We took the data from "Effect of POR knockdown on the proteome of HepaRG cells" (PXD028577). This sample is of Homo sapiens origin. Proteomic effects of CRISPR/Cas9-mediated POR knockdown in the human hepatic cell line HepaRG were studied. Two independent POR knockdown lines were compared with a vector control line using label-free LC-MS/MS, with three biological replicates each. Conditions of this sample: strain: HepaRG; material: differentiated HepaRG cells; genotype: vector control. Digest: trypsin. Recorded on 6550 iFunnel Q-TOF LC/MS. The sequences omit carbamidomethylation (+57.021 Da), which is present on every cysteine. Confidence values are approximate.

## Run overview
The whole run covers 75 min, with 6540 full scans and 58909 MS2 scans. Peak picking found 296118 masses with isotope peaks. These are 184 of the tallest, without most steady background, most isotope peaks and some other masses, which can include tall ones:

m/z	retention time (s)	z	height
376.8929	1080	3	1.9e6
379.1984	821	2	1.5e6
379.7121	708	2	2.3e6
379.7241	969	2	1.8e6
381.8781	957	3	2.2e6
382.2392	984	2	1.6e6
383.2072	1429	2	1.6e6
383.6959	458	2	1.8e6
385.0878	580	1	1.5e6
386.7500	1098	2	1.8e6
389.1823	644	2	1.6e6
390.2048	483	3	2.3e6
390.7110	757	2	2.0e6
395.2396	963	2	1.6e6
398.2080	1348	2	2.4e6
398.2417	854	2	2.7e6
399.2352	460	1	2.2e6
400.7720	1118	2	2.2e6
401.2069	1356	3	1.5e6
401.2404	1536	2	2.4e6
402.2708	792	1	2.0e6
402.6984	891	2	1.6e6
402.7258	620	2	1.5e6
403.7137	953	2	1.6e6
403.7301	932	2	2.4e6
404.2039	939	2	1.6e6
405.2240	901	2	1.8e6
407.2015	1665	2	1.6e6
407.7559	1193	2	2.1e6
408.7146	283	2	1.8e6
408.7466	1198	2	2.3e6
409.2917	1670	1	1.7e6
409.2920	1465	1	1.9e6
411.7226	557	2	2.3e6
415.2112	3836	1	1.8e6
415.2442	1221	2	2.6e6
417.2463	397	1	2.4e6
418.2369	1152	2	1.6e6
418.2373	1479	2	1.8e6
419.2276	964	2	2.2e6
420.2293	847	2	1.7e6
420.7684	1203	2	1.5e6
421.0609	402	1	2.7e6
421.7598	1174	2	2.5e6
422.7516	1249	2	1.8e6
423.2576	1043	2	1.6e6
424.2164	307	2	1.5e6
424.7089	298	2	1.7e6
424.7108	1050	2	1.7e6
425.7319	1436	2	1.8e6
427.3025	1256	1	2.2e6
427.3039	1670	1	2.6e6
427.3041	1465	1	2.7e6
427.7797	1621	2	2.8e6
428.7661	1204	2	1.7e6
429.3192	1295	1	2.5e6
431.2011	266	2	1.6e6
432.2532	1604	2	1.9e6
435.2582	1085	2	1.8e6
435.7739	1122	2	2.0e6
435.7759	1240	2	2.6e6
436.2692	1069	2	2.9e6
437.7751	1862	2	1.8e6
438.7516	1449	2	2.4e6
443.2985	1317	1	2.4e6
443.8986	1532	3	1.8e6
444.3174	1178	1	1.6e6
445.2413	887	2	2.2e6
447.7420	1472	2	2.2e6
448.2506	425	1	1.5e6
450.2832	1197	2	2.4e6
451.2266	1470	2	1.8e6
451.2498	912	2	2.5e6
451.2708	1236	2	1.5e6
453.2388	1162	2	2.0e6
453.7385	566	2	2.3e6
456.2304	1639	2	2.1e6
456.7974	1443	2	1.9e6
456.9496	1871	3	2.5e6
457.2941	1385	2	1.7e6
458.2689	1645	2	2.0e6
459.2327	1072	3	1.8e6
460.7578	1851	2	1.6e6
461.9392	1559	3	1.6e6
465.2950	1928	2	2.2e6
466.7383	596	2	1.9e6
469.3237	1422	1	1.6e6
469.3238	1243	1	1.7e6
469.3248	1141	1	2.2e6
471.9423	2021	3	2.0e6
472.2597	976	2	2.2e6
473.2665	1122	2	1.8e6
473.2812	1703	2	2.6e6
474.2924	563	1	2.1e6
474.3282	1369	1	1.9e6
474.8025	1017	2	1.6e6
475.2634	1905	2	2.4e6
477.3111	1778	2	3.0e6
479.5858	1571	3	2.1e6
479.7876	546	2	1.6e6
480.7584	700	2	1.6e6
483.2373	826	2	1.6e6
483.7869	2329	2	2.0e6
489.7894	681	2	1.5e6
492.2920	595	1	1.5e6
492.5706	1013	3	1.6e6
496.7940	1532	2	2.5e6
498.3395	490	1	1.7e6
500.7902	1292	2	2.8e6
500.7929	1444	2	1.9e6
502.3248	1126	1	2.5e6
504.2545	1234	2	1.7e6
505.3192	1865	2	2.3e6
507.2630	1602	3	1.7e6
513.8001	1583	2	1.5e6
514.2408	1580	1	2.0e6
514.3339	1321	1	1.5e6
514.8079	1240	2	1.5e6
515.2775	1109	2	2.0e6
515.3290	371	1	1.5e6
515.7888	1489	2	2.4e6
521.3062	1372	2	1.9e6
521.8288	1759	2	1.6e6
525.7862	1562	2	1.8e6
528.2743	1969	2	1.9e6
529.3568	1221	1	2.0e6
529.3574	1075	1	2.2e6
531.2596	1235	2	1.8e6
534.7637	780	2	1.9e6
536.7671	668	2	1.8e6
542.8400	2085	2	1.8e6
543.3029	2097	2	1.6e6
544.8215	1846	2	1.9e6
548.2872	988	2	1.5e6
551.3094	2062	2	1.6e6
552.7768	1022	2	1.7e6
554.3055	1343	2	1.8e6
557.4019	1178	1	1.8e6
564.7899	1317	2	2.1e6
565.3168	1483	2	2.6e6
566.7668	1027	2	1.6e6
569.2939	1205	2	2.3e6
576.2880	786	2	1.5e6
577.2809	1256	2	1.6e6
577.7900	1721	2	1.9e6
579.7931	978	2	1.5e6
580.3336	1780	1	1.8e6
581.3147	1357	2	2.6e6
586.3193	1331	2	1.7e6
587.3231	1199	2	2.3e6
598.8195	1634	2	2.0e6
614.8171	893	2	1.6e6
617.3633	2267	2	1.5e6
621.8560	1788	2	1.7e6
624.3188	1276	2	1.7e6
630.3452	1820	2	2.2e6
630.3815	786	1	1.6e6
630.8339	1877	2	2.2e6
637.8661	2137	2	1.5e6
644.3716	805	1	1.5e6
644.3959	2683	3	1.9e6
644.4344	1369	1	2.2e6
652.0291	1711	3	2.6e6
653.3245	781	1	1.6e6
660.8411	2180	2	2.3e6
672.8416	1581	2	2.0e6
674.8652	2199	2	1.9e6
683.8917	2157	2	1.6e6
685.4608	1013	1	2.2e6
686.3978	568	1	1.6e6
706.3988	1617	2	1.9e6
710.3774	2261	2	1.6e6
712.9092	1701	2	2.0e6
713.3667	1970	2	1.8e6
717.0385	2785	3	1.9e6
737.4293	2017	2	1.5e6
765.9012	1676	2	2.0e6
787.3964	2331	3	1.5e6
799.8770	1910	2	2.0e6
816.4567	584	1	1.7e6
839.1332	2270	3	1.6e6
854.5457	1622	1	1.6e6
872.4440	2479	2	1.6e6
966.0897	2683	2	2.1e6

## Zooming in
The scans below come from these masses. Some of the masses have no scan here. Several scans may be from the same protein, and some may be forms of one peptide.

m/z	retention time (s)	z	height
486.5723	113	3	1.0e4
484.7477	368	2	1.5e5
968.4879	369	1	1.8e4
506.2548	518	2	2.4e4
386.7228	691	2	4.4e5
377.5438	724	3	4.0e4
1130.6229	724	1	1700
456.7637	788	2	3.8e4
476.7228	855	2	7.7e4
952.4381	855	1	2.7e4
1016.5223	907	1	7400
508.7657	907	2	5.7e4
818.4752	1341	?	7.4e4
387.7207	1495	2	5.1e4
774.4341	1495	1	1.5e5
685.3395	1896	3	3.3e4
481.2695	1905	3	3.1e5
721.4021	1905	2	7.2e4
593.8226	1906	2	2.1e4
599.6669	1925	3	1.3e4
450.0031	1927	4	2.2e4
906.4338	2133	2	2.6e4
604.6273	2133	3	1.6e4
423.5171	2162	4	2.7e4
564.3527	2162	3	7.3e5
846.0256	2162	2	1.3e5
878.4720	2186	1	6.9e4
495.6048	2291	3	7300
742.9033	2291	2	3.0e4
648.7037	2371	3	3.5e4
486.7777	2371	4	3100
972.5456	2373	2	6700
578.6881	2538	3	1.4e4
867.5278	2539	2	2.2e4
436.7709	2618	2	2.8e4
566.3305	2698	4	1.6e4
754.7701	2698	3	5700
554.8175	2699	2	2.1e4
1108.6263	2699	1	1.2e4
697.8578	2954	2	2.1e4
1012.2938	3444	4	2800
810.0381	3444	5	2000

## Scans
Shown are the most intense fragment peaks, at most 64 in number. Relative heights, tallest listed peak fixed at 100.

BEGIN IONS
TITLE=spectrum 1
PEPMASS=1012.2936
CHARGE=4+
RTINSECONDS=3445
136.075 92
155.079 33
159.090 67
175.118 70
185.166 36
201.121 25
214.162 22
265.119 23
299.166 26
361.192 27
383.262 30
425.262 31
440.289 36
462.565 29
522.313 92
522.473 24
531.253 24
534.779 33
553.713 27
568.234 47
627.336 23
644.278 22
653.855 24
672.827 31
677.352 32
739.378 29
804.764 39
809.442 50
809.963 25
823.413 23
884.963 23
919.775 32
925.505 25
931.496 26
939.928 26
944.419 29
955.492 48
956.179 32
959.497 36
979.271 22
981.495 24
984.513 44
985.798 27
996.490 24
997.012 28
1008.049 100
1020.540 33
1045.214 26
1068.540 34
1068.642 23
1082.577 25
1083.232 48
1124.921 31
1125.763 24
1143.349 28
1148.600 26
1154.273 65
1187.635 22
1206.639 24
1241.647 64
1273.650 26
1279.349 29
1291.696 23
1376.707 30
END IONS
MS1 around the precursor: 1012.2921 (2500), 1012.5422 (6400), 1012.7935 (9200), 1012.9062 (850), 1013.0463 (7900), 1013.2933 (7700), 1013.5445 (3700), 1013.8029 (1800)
Explained peaks: 175.118: y1 +R, 425.262: y3 +LH, 522.313: y4 +P, 981.495: y7 +CWL, 1068.540: y8 +S, 534.779: y8^2, 1241.647: y22^2, 1020.540: y27^3, 1124.921: y31^3, 383.262: b4, 440.289: b5 +G, 1187.635: b13, 1291.696: b26^2, 1082.577: b12-H2O, 185.166: a2, 1008.049: prec-NH3^4, 136.075: immonium Y, 159.090: immonium W
Suggested sequence: IVLGGFSQGGALSLYTALTCPHPLAGIVALSCWLPLHR 90%
Source protein: Acyl-protein thioesterase 2 (LYPLA2, O95372)

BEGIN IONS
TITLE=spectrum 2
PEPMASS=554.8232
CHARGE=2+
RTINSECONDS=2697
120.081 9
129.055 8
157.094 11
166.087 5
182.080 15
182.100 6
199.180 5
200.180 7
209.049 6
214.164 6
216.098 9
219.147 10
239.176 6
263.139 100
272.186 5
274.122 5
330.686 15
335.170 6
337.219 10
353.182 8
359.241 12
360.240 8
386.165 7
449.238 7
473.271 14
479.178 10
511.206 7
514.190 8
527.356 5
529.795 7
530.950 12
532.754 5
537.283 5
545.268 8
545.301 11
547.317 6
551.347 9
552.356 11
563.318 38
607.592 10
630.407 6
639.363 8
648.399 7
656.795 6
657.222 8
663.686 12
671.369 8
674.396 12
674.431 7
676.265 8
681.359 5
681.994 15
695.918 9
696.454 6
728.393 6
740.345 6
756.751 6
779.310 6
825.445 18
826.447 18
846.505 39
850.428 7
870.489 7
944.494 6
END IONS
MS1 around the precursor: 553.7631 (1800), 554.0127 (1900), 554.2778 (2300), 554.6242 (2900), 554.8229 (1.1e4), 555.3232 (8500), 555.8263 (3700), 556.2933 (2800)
Explained peaks: 166.087: y1 +F, 263.139: y2 +P, 473.271: y4 +PL, 671.369: y6 +PT, 728.393: y7 +G, 825.445: y8 +P, 846.505: b9, 353.182: int PGPT, 563.318: int PGPTPL, 120.081: immonium F, 826.447: y8 13C
Suggested sequence: LGIPGPTPLPF 99%
Source protein: Cytochrome P450 3A4 (CYP3A4, P08684) (or a close relative)

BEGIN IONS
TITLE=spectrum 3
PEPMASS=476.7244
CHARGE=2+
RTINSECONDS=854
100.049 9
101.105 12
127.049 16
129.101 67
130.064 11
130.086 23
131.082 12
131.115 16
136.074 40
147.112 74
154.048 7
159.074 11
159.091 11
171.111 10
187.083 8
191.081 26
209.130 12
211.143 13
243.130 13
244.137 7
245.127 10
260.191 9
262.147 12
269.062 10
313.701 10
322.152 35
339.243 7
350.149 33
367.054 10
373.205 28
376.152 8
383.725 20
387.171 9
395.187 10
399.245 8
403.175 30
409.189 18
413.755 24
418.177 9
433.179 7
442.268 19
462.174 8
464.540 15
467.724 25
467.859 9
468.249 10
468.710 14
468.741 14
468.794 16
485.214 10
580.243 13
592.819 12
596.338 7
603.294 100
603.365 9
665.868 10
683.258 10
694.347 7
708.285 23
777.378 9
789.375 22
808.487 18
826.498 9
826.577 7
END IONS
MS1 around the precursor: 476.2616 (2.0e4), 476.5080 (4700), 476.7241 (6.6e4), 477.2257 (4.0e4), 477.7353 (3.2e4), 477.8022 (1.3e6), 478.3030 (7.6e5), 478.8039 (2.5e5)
Explained peaks: 147.112: y1 +K, 373.205: y3 +PE, 603.294: y5 +TE, 789.375: y6 +W, 395.187: y6^2, 350.149: b2 +YW, 580.243: b4 +TE, 129.101: y1-H2O, 130.086: y1-NH3, 433.179: b3-H2O, 322.152: a2, 467.724: prec-H2O^2, 136.074: immonium Y, 159.091: immonium W
Suggested sequence: YWTEPEK 95%
Source protein: Cytochrome P450 3A4 (CYP3A4, P08684) (or a close relative)

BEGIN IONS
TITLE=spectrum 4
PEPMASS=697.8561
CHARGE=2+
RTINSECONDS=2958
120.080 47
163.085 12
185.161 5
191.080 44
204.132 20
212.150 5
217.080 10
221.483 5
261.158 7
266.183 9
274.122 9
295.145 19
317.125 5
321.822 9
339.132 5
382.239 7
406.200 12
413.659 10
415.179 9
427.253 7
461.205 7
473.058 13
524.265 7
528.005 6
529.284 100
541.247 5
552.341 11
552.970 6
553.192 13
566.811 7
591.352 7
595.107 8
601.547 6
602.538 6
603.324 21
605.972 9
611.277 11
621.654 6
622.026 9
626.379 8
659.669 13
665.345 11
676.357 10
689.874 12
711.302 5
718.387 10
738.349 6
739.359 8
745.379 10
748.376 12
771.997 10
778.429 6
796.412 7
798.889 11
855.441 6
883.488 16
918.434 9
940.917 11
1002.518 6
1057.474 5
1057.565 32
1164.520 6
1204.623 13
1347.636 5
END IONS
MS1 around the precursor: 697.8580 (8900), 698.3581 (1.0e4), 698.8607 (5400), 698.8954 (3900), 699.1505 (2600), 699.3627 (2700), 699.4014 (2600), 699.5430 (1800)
Explained peaks: no ion series assigned
Suggested sequence: unassigned

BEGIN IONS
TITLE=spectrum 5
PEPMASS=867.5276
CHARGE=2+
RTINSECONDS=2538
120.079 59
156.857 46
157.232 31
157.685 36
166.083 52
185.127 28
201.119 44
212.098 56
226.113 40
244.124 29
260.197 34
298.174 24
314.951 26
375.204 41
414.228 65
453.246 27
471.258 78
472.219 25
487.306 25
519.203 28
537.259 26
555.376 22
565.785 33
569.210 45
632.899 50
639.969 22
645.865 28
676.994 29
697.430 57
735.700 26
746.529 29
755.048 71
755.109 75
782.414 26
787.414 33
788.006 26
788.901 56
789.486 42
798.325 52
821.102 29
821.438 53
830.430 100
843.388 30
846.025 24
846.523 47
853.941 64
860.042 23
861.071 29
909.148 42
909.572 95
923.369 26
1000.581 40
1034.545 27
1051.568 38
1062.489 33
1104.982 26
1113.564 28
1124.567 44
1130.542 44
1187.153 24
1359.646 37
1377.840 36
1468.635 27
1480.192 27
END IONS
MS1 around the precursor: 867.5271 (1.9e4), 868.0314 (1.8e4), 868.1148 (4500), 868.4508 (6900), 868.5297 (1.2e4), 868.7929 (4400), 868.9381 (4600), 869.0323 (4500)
Explained peaks: 260.197: y2 +LK, 555.376: y5 +PVV, 909.572: y8 +PEK, 1377.840: y13, 789.486: y15^2 +SL, 244.124: b2 +(+43.01)-LS, 414.228: b4 +LG, 471.258: b5 +G, 697.430: b7 +LL, 1051.568: b10 +QPE, 453.246: b5-H2O, 1034.545: b10-NH3
Suggested sequence: (+43.01)-LSLGGLLQPEKPVVLK 90%
Source protein: Cytochrome P450 3A4 (CYP3A4, P08684)

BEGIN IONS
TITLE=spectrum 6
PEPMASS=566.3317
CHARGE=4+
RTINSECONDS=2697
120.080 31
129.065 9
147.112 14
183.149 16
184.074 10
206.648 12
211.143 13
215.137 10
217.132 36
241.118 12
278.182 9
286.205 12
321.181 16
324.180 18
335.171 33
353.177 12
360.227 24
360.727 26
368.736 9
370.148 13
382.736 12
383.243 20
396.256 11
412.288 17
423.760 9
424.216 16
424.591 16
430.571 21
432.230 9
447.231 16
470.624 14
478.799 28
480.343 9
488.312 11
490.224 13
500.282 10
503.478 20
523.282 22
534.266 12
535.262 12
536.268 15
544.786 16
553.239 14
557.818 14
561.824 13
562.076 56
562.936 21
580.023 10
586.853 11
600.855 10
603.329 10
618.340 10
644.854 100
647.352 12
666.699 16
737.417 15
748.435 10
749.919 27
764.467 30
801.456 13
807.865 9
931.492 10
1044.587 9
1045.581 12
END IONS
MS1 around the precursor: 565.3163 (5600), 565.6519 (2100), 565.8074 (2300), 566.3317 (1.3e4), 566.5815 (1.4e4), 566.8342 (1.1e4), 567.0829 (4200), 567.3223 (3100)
Explained peaks: 147.112: y1 +K, 447.231: y3 +YH, 534.266: y4 +S, 647.352: y5 +L, 324.180: y5^2, 931.492: y8 +GNI, 1044.587: y9 +L, 644.854: y11^2 +PF, 749.919: y13^2 +PL, 500.282: y13^3, 412.288: b4, 206.648: b4^2, 764.467: b8, 382.736: b8^2, 478.799: b10-H2O^2, 600.855: b12-H2O^2, 561.824: prec-H2O^4, 562.076: prec-NH3^4, 183.149: int IP-CO, 211.143: int IP, 353.177: int PGPT, 120.080: immonium F
Suggested sequence: KLGIPGPTPLPFLGNILSYHK 90%
Source protein: Cytochrome P450 3A4 (CYP3A4, P08684)

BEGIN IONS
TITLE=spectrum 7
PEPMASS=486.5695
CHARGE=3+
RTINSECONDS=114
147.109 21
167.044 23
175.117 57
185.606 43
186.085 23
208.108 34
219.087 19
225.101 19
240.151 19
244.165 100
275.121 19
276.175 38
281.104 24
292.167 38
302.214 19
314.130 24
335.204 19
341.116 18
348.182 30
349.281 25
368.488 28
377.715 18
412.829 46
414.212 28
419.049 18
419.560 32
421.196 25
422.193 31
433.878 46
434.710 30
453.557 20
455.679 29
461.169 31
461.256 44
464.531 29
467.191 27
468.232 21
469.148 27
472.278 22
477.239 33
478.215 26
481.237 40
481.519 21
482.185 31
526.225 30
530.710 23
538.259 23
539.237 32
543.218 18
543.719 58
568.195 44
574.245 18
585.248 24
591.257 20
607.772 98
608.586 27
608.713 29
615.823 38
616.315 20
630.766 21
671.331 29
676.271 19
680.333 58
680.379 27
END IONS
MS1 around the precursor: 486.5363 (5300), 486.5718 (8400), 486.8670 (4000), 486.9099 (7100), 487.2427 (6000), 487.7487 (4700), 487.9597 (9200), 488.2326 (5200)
Explained peaks: no ion series assigned
Suggested sequence: unknown

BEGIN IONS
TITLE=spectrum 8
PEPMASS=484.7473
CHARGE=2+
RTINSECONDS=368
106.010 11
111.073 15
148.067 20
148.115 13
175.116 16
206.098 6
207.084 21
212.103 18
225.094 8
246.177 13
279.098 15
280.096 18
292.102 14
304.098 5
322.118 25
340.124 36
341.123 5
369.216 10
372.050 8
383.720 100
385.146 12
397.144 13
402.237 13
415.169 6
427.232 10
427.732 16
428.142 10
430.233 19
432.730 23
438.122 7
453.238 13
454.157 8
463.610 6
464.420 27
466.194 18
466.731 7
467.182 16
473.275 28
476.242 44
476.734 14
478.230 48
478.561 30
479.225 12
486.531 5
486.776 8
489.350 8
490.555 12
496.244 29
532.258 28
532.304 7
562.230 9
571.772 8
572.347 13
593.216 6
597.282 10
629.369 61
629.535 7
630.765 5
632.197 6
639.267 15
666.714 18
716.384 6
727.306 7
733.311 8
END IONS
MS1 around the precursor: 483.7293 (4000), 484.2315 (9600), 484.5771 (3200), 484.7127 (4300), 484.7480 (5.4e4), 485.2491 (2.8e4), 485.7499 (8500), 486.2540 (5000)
Explained peaks: 175.116: y1 +R, 402.237: y3 +QV, 473.275: y4 +A, 572.347: y5 +V, 629.369: y6 +G, 383.720: y7^2 +H, 427.232: y8^2 +S, 340.124: b3 +DSH, 397.144: b4 +G, 322.118: b3-H2O
Suggested sequence: DSHGVAQVR 99%
Source protein: Small ribosomal subunit protein uS15 (RPS13, P62277)

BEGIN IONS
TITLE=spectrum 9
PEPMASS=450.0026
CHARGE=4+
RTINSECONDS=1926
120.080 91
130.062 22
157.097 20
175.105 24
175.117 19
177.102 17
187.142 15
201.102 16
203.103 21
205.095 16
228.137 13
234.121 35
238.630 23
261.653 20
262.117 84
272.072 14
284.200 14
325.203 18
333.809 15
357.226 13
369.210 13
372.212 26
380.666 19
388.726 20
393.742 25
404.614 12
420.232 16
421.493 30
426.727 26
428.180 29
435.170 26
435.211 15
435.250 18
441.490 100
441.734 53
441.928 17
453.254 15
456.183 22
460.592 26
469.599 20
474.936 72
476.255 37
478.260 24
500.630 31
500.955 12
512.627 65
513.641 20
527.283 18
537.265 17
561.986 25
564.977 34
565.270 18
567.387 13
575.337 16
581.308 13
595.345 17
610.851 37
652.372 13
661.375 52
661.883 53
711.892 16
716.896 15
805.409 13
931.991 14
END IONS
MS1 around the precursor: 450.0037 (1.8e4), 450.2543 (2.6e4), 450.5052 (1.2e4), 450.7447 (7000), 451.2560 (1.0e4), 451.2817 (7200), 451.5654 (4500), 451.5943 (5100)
Explained peaks: 175.117: y1 +R, 238.630: y4^2 +FGP, 575.337: y10^2, 610.851: y11^2 +A, 711.892: y13^2 +TT, 474.936: y13^3, 512.627: y14^3 +L, 421.493: y15^4 +F, 262.117: b2 +NF, 476.255: b4 +LT, 661.375: b12^2, 652.372: b12-H2O^2, 234.121: a2, 120.080: immonium F
Suggested sequence: NFLTTAIRPHGIFGPR 90%
Source protein: Sterol-4-alpha-carboxylate 3-dehydrogenase, decarboxylating (NSDHL, Q15738)

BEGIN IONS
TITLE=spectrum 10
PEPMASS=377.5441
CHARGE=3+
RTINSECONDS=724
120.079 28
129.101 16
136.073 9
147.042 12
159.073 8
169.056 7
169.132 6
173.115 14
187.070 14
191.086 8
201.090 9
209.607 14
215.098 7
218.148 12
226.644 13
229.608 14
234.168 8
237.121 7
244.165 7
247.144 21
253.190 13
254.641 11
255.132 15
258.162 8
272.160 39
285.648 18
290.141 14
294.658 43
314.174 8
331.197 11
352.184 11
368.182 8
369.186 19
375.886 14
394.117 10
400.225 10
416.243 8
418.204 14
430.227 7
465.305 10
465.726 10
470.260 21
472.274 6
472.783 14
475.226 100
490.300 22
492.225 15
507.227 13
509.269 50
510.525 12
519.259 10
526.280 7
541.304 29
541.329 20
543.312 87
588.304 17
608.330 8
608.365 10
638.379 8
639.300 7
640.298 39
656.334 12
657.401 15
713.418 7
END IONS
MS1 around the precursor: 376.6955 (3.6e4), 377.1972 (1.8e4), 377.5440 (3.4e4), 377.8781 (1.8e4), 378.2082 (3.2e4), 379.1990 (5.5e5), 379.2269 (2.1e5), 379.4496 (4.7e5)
Explained peaks: 290.141: y2 +DR, 418.204: y3 +Q, 209.607: y3^2, 475.226: y4 +G, 588.304: y5 +L, 294.658: y5^2, 472.274: b4, 543.312: b5 +A, 272.160: b5^2, 713.418: b7 +LG, 201.090: y3-NH3^2, 526.280: b5-NH3, 638.379: b6-H2O, 331.197: a3
Suggested sequence: TKELALGQDR 95%
Source protein: D-dopachrome decarboxylase (DDT, P30046) (or a close relative)

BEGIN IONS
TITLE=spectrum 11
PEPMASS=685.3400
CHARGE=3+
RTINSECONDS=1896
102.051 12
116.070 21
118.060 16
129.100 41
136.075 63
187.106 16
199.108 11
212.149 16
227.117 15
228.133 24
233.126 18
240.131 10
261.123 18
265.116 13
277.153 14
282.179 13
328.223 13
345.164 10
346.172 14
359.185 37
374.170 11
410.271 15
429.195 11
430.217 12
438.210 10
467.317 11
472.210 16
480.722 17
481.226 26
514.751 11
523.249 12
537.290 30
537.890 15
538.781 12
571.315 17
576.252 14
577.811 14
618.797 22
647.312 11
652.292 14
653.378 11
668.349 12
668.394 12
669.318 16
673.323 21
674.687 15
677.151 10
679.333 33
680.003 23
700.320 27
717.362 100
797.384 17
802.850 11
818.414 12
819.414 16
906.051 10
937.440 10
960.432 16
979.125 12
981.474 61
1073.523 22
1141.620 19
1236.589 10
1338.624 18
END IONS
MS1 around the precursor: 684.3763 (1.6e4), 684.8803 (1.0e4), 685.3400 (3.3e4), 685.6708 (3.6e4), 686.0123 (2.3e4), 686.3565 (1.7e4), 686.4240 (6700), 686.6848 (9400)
Explained peaks: 717.362: y7, 359.185: y7^2, 818.414: y8 +T, 981.474: y9 +Y, 472.210: b4, 700.320: b6 +ID, 797.384: b7 +P, 960.432: b8 +Y, 480.722: b8^2, 1073.523: b9 +I, 1236.589: b10 +Y, 618.797: b10^2, 669.318: b11^2 +T, 538.781: y10-H2O^2, 679.333: prec-H2O^3, 346.172: int TPF, 136.075: immonium Y
Suggested sequence: NKDNIDPYIYTPFGSGPR 90%
Source protein: Cytochrome P450 3A4 (CYP3A4, P08684) (or a close relative)

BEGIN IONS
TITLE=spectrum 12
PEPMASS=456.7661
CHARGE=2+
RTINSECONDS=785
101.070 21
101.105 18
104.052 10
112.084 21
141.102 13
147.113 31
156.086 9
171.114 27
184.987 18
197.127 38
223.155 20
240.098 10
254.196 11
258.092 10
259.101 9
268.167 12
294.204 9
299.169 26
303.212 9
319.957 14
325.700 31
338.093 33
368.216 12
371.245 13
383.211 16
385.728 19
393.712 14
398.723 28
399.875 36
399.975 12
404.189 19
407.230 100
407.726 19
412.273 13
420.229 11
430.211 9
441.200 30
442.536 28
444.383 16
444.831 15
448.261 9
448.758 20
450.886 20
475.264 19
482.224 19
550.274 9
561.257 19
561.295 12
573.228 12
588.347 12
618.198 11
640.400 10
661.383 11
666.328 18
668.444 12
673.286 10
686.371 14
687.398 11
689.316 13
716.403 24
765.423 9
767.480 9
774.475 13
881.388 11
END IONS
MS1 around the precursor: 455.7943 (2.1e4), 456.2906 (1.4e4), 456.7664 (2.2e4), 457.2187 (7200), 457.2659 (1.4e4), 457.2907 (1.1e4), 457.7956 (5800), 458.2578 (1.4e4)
Explained peaks: 475.264: y3 +EK(+43.01)R, 588.347: y4 +L, 716.403: y6 +AG, 407.230: y7^2 +P, 197.127: b2 +VP, 268.167: b3 +A, 398.723: y7-NH3^2, 448.261: prec-NH3^2
Suggested sequence: VPAGLEK(+43.01)R 80%
Source protein: D-dopachrome decarboxylase (DDT, P30046) (or a close relative), if the peptide is right

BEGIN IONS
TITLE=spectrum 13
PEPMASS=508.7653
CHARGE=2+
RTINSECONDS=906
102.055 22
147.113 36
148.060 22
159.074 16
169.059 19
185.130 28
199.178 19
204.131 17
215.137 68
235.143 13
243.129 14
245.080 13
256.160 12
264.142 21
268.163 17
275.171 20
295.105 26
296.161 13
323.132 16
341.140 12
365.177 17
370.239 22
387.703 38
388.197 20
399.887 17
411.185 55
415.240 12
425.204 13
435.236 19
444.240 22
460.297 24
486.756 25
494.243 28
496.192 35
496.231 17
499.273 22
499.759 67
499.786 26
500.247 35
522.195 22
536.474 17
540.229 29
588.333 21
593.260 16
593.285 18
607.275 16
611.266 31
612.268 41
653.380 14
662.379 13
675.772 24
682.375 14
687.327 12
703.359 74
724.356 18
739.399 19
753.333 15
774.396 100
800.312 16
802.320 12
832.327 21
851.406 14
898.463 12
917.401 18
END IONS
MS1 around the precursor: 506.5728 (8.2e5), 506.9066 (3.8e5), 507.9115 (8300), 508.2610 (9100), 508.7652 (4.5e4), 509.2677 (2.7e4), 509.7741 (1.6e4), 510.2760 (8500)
Explained peaks: 147.113: y1 +K, 275.171: y2 +Q, 588.333: y5 +EAL, 703.359: y6 +D, 774.396: y7 +A, 387.703: y7^2, 444.240: y8^2 +L, 243.129: b2 +EL, 435.236: y8-H2O^2, 296.161: b3-H2O, 411.185: b4-H2O, 540.229: b5-H2O, 611.266: b6-H2O, 724.356: b7-H2O, 102.055: a1, 215.137: a2, 499.759: prec-H2O^2, 500.247: prec-NH3^2, 185.130: int LA
Suggested sequence: ELADEALQK 99%
Source protein: Acetyl-coenzyme A synthetase, cytoplasmic (ACSS2, Q9NR19)

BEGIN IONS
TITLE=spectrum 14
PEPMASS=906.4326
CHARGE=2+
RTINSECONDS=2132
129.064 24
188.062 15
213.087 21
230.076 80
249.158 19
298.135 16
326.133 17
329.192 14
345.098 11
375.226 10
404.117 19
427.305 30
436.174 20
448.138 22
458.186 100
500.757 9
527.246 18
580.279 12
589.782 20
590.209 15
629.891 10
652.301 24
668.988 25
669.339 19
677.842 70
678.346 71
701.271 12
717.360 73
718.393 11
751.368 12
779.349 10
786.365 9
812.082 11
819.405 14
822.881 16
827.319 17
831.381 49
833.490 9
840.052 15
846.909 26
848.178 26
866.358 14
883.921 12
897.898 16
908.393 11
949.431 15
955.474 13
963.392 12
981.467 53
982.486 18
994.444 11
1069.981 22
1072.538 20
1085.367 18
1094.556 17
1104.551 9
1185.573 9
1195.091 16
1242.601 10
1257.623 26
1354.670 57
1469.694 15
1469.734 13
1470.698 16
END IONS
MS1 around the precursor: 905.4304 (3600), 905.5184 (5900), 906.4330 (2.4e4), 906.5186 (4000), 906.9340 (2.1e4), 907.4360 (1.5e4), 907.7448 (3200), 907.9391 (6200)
Against scan 11, the neutral mass is about 242.15 Da lighter. Recurring here: scan 11's y7 and y9. Shifted by that mass: scan 11's b9 to 831.381 (b7 here), b10 to 994.444 (b8 here).
Explained peaks: 329.192: y3 +GPR, 717.360: y7, 981.467: y9 +YT, 1094.556: y10 +I, 1257.623: y11 +Y, 1354.670: y12 +P, 677.842: y12^2, 1469.694: y13 +D, 230.076: b2 +DN, 458.186: b4 +ID, 831.381: b7 +PYI, 994.444: b8 +Y, 326.133: b3-NH3, 701.271: b6-NH3, 213.087: int DP, 678.346: y12^2 13C, 1470.698: y13 13C
Suggested sequence: DNIDPYIYTPFGSGPR 99%
Source protein: Cytochrome P450 3A4 (CYP3A4, P08684) (or a close relative)

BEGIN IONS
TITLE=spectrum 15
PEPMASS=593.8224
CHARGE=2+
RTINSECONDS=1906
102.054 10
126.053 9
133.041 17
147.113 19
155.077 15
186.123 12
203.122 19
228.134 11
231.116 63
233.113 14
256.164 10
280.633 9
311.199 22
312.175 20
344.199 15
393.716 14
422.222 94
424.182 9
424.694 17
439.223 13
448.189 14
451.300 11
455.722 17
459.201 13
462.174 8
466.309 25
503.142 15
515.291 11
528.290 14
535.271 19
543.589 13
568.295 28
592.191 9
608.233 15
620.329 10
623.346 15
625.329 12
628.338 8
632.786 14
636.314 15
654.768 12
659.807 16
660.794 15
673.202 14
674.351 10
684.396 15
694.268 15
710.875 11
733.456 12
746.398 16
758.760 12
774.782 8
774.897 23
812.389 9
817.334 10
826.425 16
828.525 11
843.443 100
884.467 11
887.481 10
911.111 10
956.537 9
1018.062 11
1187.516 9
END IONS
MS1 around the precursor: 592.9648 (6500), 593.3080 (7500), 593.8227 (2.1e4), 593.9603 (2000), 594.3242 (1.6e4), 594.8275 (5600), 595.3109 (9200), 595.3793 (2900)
Explained peaks: 312.175: y2 +HR, 746.398: y6, 843.443: y7 +P, 422.222: y7^2, 956.537: y8 +I, 231.116: b2 +VM, 344.199: b3 +I, 528.290: b5 +PS, 826.425: y7-NH3, 203.122: a2
Suggested sequence: VMIPSYALHR 98%
Source protein: Cytochrome P450 3A4 (CYP3A4, P08684)

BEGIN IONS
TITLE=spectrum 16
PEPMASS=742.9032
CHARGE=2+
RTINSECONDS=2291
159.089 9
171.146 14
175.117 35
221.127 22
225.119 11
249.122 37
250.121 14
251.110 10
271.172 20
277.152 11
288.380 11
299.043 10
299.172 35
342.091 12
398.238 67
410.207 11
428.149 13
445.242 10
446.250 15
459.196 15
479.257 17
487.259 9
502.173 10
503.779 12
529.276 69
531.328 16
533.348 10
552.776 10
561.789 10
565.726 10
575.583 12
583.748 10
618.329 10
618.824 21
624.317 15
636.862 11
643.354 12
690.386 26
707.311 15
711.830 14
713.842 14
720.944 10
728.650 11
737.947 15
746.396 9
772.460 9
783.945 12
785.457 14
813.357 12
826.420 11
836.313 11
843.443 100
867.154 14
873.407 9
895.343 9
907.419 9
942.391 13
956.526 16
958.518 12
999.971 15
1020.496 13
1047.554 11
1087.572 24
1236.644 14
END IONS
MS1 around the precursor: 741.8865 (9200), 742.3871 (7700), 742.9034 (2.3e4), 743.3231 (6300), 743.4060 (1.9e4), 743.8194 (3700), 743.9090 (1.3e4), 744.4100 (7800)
Compared with scan 15, this peptide measures about 298.16 Da heavier. Recurring here: that scan's y6, y7 and y8. Shifted by that mass: scan 15's b2 to 529.276 (b5 here).
Explained peaks: 175.117: y1 +R, 746.396: y6, 843.443: y7 +P, 956.526: y8 +I, 1087.572: y9 +M, 643.354: y11^2 +VV, 299.172: b3 +(+43.01)-GVV, 398.238: b4 +V, 529.276: b5 +M, 826.420: y7-NH3, 271.172: a3
Suggested sequence: (+43.01)-GVVVMIPSYALHR 90%
Source protein: Cytochrome P450 3A4 (CYP3A4, P08684)

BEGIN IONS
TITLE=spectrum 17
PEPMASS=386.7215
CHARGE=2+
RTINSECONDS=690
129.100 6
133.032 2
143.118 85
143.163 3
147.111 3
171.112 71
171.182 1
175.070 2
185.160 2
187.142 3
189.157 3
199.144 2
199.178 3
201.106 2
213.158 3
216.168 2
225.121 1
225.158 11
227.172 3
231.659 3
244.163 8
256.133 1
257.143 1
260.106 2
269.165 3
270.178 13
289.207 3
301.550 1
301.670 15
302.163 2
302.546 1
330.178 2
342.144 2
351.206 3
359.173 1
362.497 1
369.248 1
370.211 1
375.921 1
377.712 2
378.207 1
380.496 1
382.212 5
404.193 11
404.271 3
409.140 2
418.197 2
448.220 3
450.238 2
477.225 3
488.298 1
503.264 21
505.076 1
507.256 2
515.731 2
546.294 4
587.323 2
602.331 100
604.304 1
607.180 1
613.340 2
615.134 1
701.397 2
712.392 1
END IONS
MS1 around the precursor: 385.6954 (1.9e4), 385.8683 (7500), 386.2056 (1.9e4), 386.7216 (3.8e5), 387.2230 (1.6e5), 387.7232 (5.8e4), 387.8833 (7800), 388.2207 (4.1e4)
Explained peaks: 147.111: y1 +K, 244.163: y2 +P, 404.193: y3 +C, 503.264: y4 +V, 602.331: y5 +V, 301.670: y5^2, 701.397: y6 +V, 351.206: y6^2, 171.112: b2 +AV, 270.178: b3 +V, 369.248: b4 +V, 129.100: y1-H2O, 143.118: a2, 377.712: prec-H2O^2, 378.207: prec-NH3^2, 199.144: int VV, 260.106: int VC, 359.173: int VVC
Suggested sequence: AVVVCPK 99%
Source protein: Heterogeneous nuclear ribonucleoprotein U (HNRNPU, Q00839)

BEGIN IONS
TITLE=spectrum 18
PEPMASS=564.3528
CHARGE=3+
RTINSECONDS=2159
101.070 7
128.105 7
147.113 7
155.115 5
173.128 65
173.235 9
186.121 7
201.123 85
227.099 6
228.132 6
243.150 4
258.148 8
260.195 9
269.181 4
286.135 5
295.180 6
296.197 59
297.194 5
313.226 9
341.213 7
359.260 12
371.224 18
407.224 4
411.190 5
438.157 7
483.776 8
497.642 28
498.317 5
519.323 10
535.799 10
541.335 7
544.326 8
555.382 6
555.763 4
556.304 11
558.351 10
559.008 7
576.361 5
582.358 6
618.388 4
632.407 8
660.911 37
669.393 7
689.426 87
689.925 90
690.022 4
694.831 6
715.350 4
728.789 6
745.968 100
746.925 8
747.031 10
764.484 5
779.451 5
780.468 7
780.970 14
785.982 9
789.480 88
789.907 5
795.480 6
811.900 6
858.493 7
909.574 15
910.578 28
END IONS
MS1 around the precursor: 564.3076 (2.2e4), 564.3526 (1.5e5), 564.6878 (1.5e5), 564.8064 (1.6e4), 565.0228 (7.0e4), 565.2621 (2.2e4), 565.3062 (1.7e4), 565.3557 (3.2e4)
Relative to scan 5, this peptide measures about 43.00 Da lighter. Recurring here: that scan's y2, y5, y8 and y15^2. Moved by the same mass: that scan's b2 to 201.123, b4 to 371.224.
Explained peaks: 147.113: y1 +K, 260.195: y2 +L, 359.260: y3 +V, 555.382: y5 +PV, 909.574: y8 +PEK, 519.323: y9^2 +Q, 632.407: y11^2 +LL, 660.911: y12^2 +G, 689.426: y13^2 +G, 745.968: y14^2 +L, 789.480: y15^2 +S, 201.123: b2 +LS, 371.224: b4 +LG, 541.335: b6 +GL, 780.468: y15-H2O^2, 780.970: y15-NH3^2, 296.197: b3-H2O, 173.128: a2, 558.351: prec-H2O^3, 228.132: int LGG, 101.070: immonium Q, 689.925: y13^2 13C
Suggested sequence: LSLGGLLQPEKPVVLK 99%
Source protein: Cytochrome P450 3A4 (CYP3A4, P08684)

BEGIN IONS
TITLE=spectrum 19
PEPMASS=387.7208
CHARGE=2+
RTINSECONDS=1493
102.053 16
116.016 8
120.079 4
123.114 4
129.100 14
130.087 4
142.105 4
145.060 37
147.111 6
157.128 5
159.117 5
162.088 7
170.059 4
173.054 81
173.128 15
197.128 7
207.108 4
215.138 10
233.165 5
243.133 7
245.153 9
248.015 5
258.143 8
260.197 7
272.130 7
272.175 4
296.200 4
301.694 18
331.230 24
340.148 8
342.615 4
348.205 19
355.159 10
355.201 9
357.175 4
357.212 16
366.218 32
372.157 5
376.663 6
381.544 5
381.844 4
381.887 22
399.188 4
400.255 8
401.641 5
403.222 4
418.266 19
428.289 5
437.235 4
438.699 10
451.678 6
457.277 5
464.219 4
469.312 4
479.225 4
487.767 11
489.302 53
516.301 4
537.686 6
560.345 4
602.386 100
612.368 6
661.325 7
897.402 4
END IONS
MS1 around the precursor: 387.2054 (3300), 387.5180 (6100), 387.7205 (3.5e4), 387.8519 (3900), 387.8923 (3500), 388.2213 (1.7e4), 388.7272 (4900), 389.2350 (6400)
Explained peaks: 147.111: y1 +K, 260.197: y2 +L, 331.230: y3 +A, 418.266: y4 +S, 489.302: y5 +A, 245.153: y5^2, 602.386: y6 +L, 301.694: y6^2, 173.054: b1 +(+43.01)-E, 357.175: b3 +LA, 129.100: y1-H2O, 130.087: y1-NH3, 400.255: y4-H2O, 145.060: a1, 258.143: a2, 102.053: immonium E
Suggested sequence: (+43.01)-ELASALK 90%
Source protein: Annexin A2 (ANXA2, P07355) (or a close relative)

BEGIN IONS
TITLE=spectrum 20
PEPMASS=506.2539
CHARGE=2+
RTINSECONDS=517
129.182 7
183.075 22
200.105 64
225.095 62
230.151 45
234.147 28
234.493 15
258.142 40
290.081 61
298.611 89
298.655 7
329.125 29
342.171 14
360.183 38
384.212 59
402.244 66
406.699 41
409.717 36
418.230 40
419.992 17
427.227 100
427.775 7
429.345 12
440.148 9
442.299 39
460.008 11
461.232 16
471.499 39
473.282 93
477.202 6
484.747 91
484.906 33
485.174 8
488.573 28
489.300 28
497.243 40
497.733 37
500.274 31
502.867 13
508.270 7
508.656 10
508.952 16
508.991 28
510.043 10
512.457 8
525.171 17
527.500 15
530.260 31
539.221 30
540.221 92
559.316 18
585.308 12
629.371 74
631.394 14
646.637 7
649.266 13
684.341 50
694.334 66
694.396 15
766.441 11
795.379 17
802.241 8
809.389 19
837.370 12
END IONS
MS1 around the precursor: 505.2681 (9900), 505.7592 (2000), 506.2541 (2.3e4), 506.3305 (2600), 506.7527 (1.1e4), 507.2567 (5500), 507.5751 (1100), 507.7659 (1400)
Compared with scan 8, the neutral mass is about 43.01 Da heavier. Shared peaks include that scan's y3, y4 and y6. Moved by the same mass: that scan's b4 to 440.148.
Explained peaks: 402.244: y3 +QVR, 473.282: y4 +A, 629.371: y6 +GV, 766.441: y7 +H, 440.148: b4, 539.221: b5 +V, 837.370: b8 +AQV, 418.230: y8-H2O^2, 809.389: a8, 497.243: prec-H2O^2, 497.733: prec-NH3^2
Suggested sequence: (+43.01)-DSHGVAQVR 55%
Source protein: Small ribosomal subunit protein uS15 (RPS13, P62277), if the peptide is right

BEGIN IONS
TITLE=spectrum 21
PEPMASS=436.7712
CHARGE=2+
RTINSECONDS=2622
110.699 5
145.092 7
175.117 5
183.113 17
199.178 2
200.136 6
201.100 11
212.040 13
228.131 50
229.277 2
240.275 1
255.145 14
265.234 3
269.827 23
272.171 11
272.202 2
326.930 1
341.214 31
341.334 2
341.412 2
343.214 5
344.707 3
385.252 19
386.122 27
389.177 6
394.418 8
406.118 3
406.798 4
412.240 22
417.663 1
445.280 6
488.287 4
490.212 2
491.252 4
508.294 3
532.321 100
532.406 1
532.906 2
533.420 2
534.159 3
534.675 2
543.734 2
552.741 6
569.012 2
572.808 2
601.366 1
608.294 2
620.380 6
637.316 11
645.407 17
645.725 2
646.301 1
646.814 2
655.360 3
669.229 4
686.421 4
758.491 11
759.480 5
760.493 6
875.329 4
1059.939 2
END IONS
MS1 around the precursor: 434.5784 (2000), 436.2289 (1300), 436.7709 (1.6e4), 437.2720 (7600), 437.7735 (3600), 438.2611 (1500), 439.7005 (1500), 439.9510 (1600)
Explained peaks: 175.117: y1 +R, 272.171: y2 +P, 532.321: y4 +LF, 645.407: y5 +L, 228.131: b3 +GIG, 341.214: b4 +L, 601.366: b6 +LF, 255.145: y2-NH3, 200.136: a3
Suggested sequence: GIGLLFPR 60%; or GGILLFPR 10%; or GIGLFLPR 5%
Two adjacent residues could be the other way round.
Source protein: Leucine-rich repeat transmembrane protein CCDC168 (CCDC168, Q8NDH2), if the peptide is right

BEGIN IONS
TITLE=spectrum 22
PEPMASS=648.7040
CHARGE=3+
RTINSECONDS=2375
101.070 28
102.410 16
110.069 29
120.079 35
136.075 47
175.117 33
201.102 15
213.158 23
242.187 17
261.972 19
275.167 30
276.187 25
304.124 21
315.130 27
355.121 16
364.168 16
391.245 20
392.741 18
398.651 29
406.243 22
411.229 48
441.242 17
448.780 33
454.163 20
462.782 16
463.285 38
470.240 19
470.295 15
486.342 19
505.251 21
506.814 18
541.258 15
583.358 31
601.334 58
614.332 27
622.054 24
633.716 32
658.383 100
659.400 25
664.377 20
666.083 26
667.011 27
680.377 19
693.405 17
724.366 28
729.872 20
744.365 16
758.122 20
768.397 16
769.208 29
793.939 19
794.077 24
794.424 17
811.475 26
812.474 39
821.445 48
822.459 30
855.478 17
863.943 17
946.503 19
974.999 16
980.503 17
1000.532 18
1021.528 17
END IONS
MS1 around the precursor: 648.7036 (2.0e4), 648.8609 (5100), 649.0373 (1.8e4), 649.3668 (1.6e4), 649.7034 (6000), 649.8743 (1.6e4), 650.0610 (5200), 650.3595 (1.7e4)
Explained peaks: 175.117: y1 +R, 486.342: y4 +VLV, 658.383: y6 +GD, 821.445: y7 +Y, 411.229: y7^2, 242.187: b2 +LK, 601.334: b5 +EMV, 811.475: b7 +PI, 406.243: b7^2, 462.782: b8^2 +I, 583.358: y5-H2O, 680.377: b6-H2O, 101.070: immonium Q, 136.075: immonium Y
Suggested sequence: LKEMVPIIAQYGDVLVR 99%
Source protein: Cytochrome P450 3A4 (CYP3A4, P08684) (or a close relative)

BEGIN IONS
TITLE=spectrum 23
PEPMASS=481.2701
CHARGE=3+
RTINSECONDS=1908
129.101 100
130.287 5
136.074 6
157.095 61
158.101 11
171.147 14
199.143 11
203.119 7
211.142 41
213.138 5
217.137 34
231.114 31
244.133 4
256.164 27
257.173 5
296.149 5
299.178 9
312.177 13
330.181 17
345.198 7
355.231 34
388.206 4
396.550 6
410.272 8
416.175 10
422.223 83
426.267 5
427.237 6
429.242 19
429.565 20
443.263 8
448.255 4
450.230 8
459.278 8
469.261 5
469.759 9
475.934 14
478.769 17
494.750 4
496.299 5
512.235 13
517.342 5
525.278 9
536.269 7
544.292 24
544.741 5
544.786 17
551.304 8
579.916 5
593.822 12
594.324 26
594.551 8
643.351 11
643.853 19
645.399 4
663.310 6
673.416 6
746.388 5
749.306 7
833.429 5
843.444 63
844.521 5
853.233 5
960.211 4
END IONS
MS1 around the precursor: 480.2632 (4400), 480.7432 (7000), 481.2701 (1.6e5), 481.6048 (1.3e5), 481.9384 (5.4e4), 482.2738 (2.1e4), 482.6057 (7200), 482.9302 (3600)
Compared with scan 16, the neutral mass is about 43.00 Da lighter. Shared peaks include that scan's y6, y7 and y11^2. Moved by the same mass: that scan's b3 to 256.164, b4 to 355.231.
Explained peaks: 312.177: y2 +HR, 213.138: y3^2 +L, 496.299: y4 +A, 330.181: y5^2 +Y, 746.388: y6 +S, 843.444: y7 +P, 422.223: y7^2, 478.769: y8^2 +I, 544.292: y9^2 +M, 593.822: y10^2 +V, 643.351: y11^2 +V, 429.242: y11^3, 157.095: b2 +GV, 256.164: b3 +V, 355.231: b4 +V, 469.759: y8-H2O^2, 129.101: a2, 171.147: int VV-CO, 199.143: int VV, 203.119: int VM-CO, 211.142: int IP, 231.114: int VM, 136.074: immonium Y
Suggested sequence: GVVVMIPSYALHR 99%
Source protein: Cytochrome P450 3A4 (CYP3A4, P08684)

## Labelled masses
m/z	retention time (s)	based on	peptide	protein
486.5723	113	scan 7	unassigned	-
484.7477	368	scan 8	DSHGVAQVR	RPS13
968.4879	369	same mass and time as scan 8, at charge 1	DSHGVAQVR	RPS13
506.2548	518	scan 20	(+43.01)-DSHGVAQVR (uncertain)	RPS13, if the peptide is right
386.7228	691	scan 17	AVVVCPK	HNRNPU
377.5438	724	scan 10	TKELALGQDR	DDT (or a close relative)
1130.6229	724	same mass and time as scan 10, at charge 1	TKELALGQDR	DDT (or a close relative)
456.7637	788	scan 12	VPAGLEK(+43.01)R (uncertain)	DDT (or a close relative), if the peptide is right
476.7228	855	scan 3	YWTEPEK	CYP3A4 (or a close relative)
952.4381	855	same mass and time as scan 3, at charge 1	YWTEPEK	CYP3A4 (or a close relative)
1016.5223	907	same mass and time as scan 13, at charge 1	ELADEALQK	ACSS2
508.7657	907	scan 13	ELADEALQK	ACSS2
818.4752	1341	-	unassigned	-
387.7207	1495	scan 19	(+43.01)-ELASALK	ANXA2 (or a close relative)
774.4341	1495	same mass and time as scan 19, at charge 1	(+43.01)-ELASALK	ANXA2 (or a close relative)
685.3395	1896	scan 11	NKDNIDPYIYTPFGSGPR	CYP3A4 (or a close relative)
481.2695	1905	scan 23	GVVVMIPSYALHR	CYP3A4
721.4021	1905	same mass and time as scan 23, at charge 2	GVVVMIPSYALHR	CYP3A4
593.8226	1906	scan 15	VMIPSYALHR	CYP3A4
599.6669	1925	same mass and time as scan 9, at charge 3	NFLTTAIRPHGIFGPR	NSDHL
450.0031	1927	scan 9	NFLTTAIRPHGIFGPR	NSDHL
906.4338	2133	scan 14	DNIDPYIYTPFGSGPR	CYP3A4 (or a close relative)
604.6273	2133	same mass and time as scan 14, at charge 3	DNIDPYIYTPFGSGPR	CYP3A4 (or a close relative)
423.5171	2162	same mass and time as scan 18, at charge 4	LSLGGLLQPEKPVVLK	CYP3A4
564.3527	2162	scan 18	LSLGGLLQPEKPVVLK	CYP3A4
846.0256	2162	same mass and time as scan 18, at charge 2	LSLGGLLQPEKPVVLK	CYP3A4
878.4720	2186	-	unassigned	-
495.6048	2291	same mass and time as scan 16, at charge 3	(+43.01)-GVVVMIPSYALHR	CYP3A4
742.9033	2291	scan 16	(+43.01)-GVVVMIPSYALHR	CYP3A4
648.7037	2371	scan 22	LKEMVPIIAQYGDVLVR	CYP3A4 (or a close relative)
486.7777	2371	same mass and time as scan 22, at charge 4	LKEMVPIIAQYGDVLVR	CYP3A4 (or a close relative)
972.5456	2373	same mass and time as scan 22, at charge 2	LKEMVPIIAQYGDVLVR	CYP3A4 (or a close relative)
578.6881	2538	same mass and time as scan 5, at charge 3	(+43.01)-LSLGGLLQPEKPVVLK	CYP3A4
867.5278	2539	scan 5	(+43.01)-LSLGGLLQPEKPVVLK	CYP3A4
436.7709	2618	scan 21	GIGLLFPR (uncertain)	CCDC168, if the peptide is right
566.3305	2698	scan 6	KLGIPGPTPLPFLGNILSYHK	CYP3A4
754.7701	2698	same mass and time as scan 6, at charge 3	KLGIPGPTPLPFLGNILSYHK	CYP3A4
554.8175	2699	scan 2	LGIPGPTPLPF	CYP3A4 (or a close relative)
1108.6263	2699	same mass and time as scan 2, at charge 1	LGIPGPTPLPF	CYP3A4 (or a close relative)
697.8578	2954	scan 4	unassigned	-
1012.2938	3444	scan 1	IVLGGFSQGGALSLYTALTCPHPLAGIVALSCWLPLHR	LYPLA2
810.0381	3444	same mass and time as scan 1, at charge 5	IVLGGFSQGGALSLYTALTCPHPLAGIVALSCWLPLHR	LYPLA2

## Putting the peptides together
- Scans 2, 3, 5, 6, 11, 14, 15, 16, 18, 22 and 23: 9 peptides of Cytochrome P450 3A4 (CYP3A4, P08684). These scans cover residues 35-55, 142-158, 391-403, 407-413, 423-440 and 477-492 of its 503 residues. 5 of the peptides could also come from a close relative.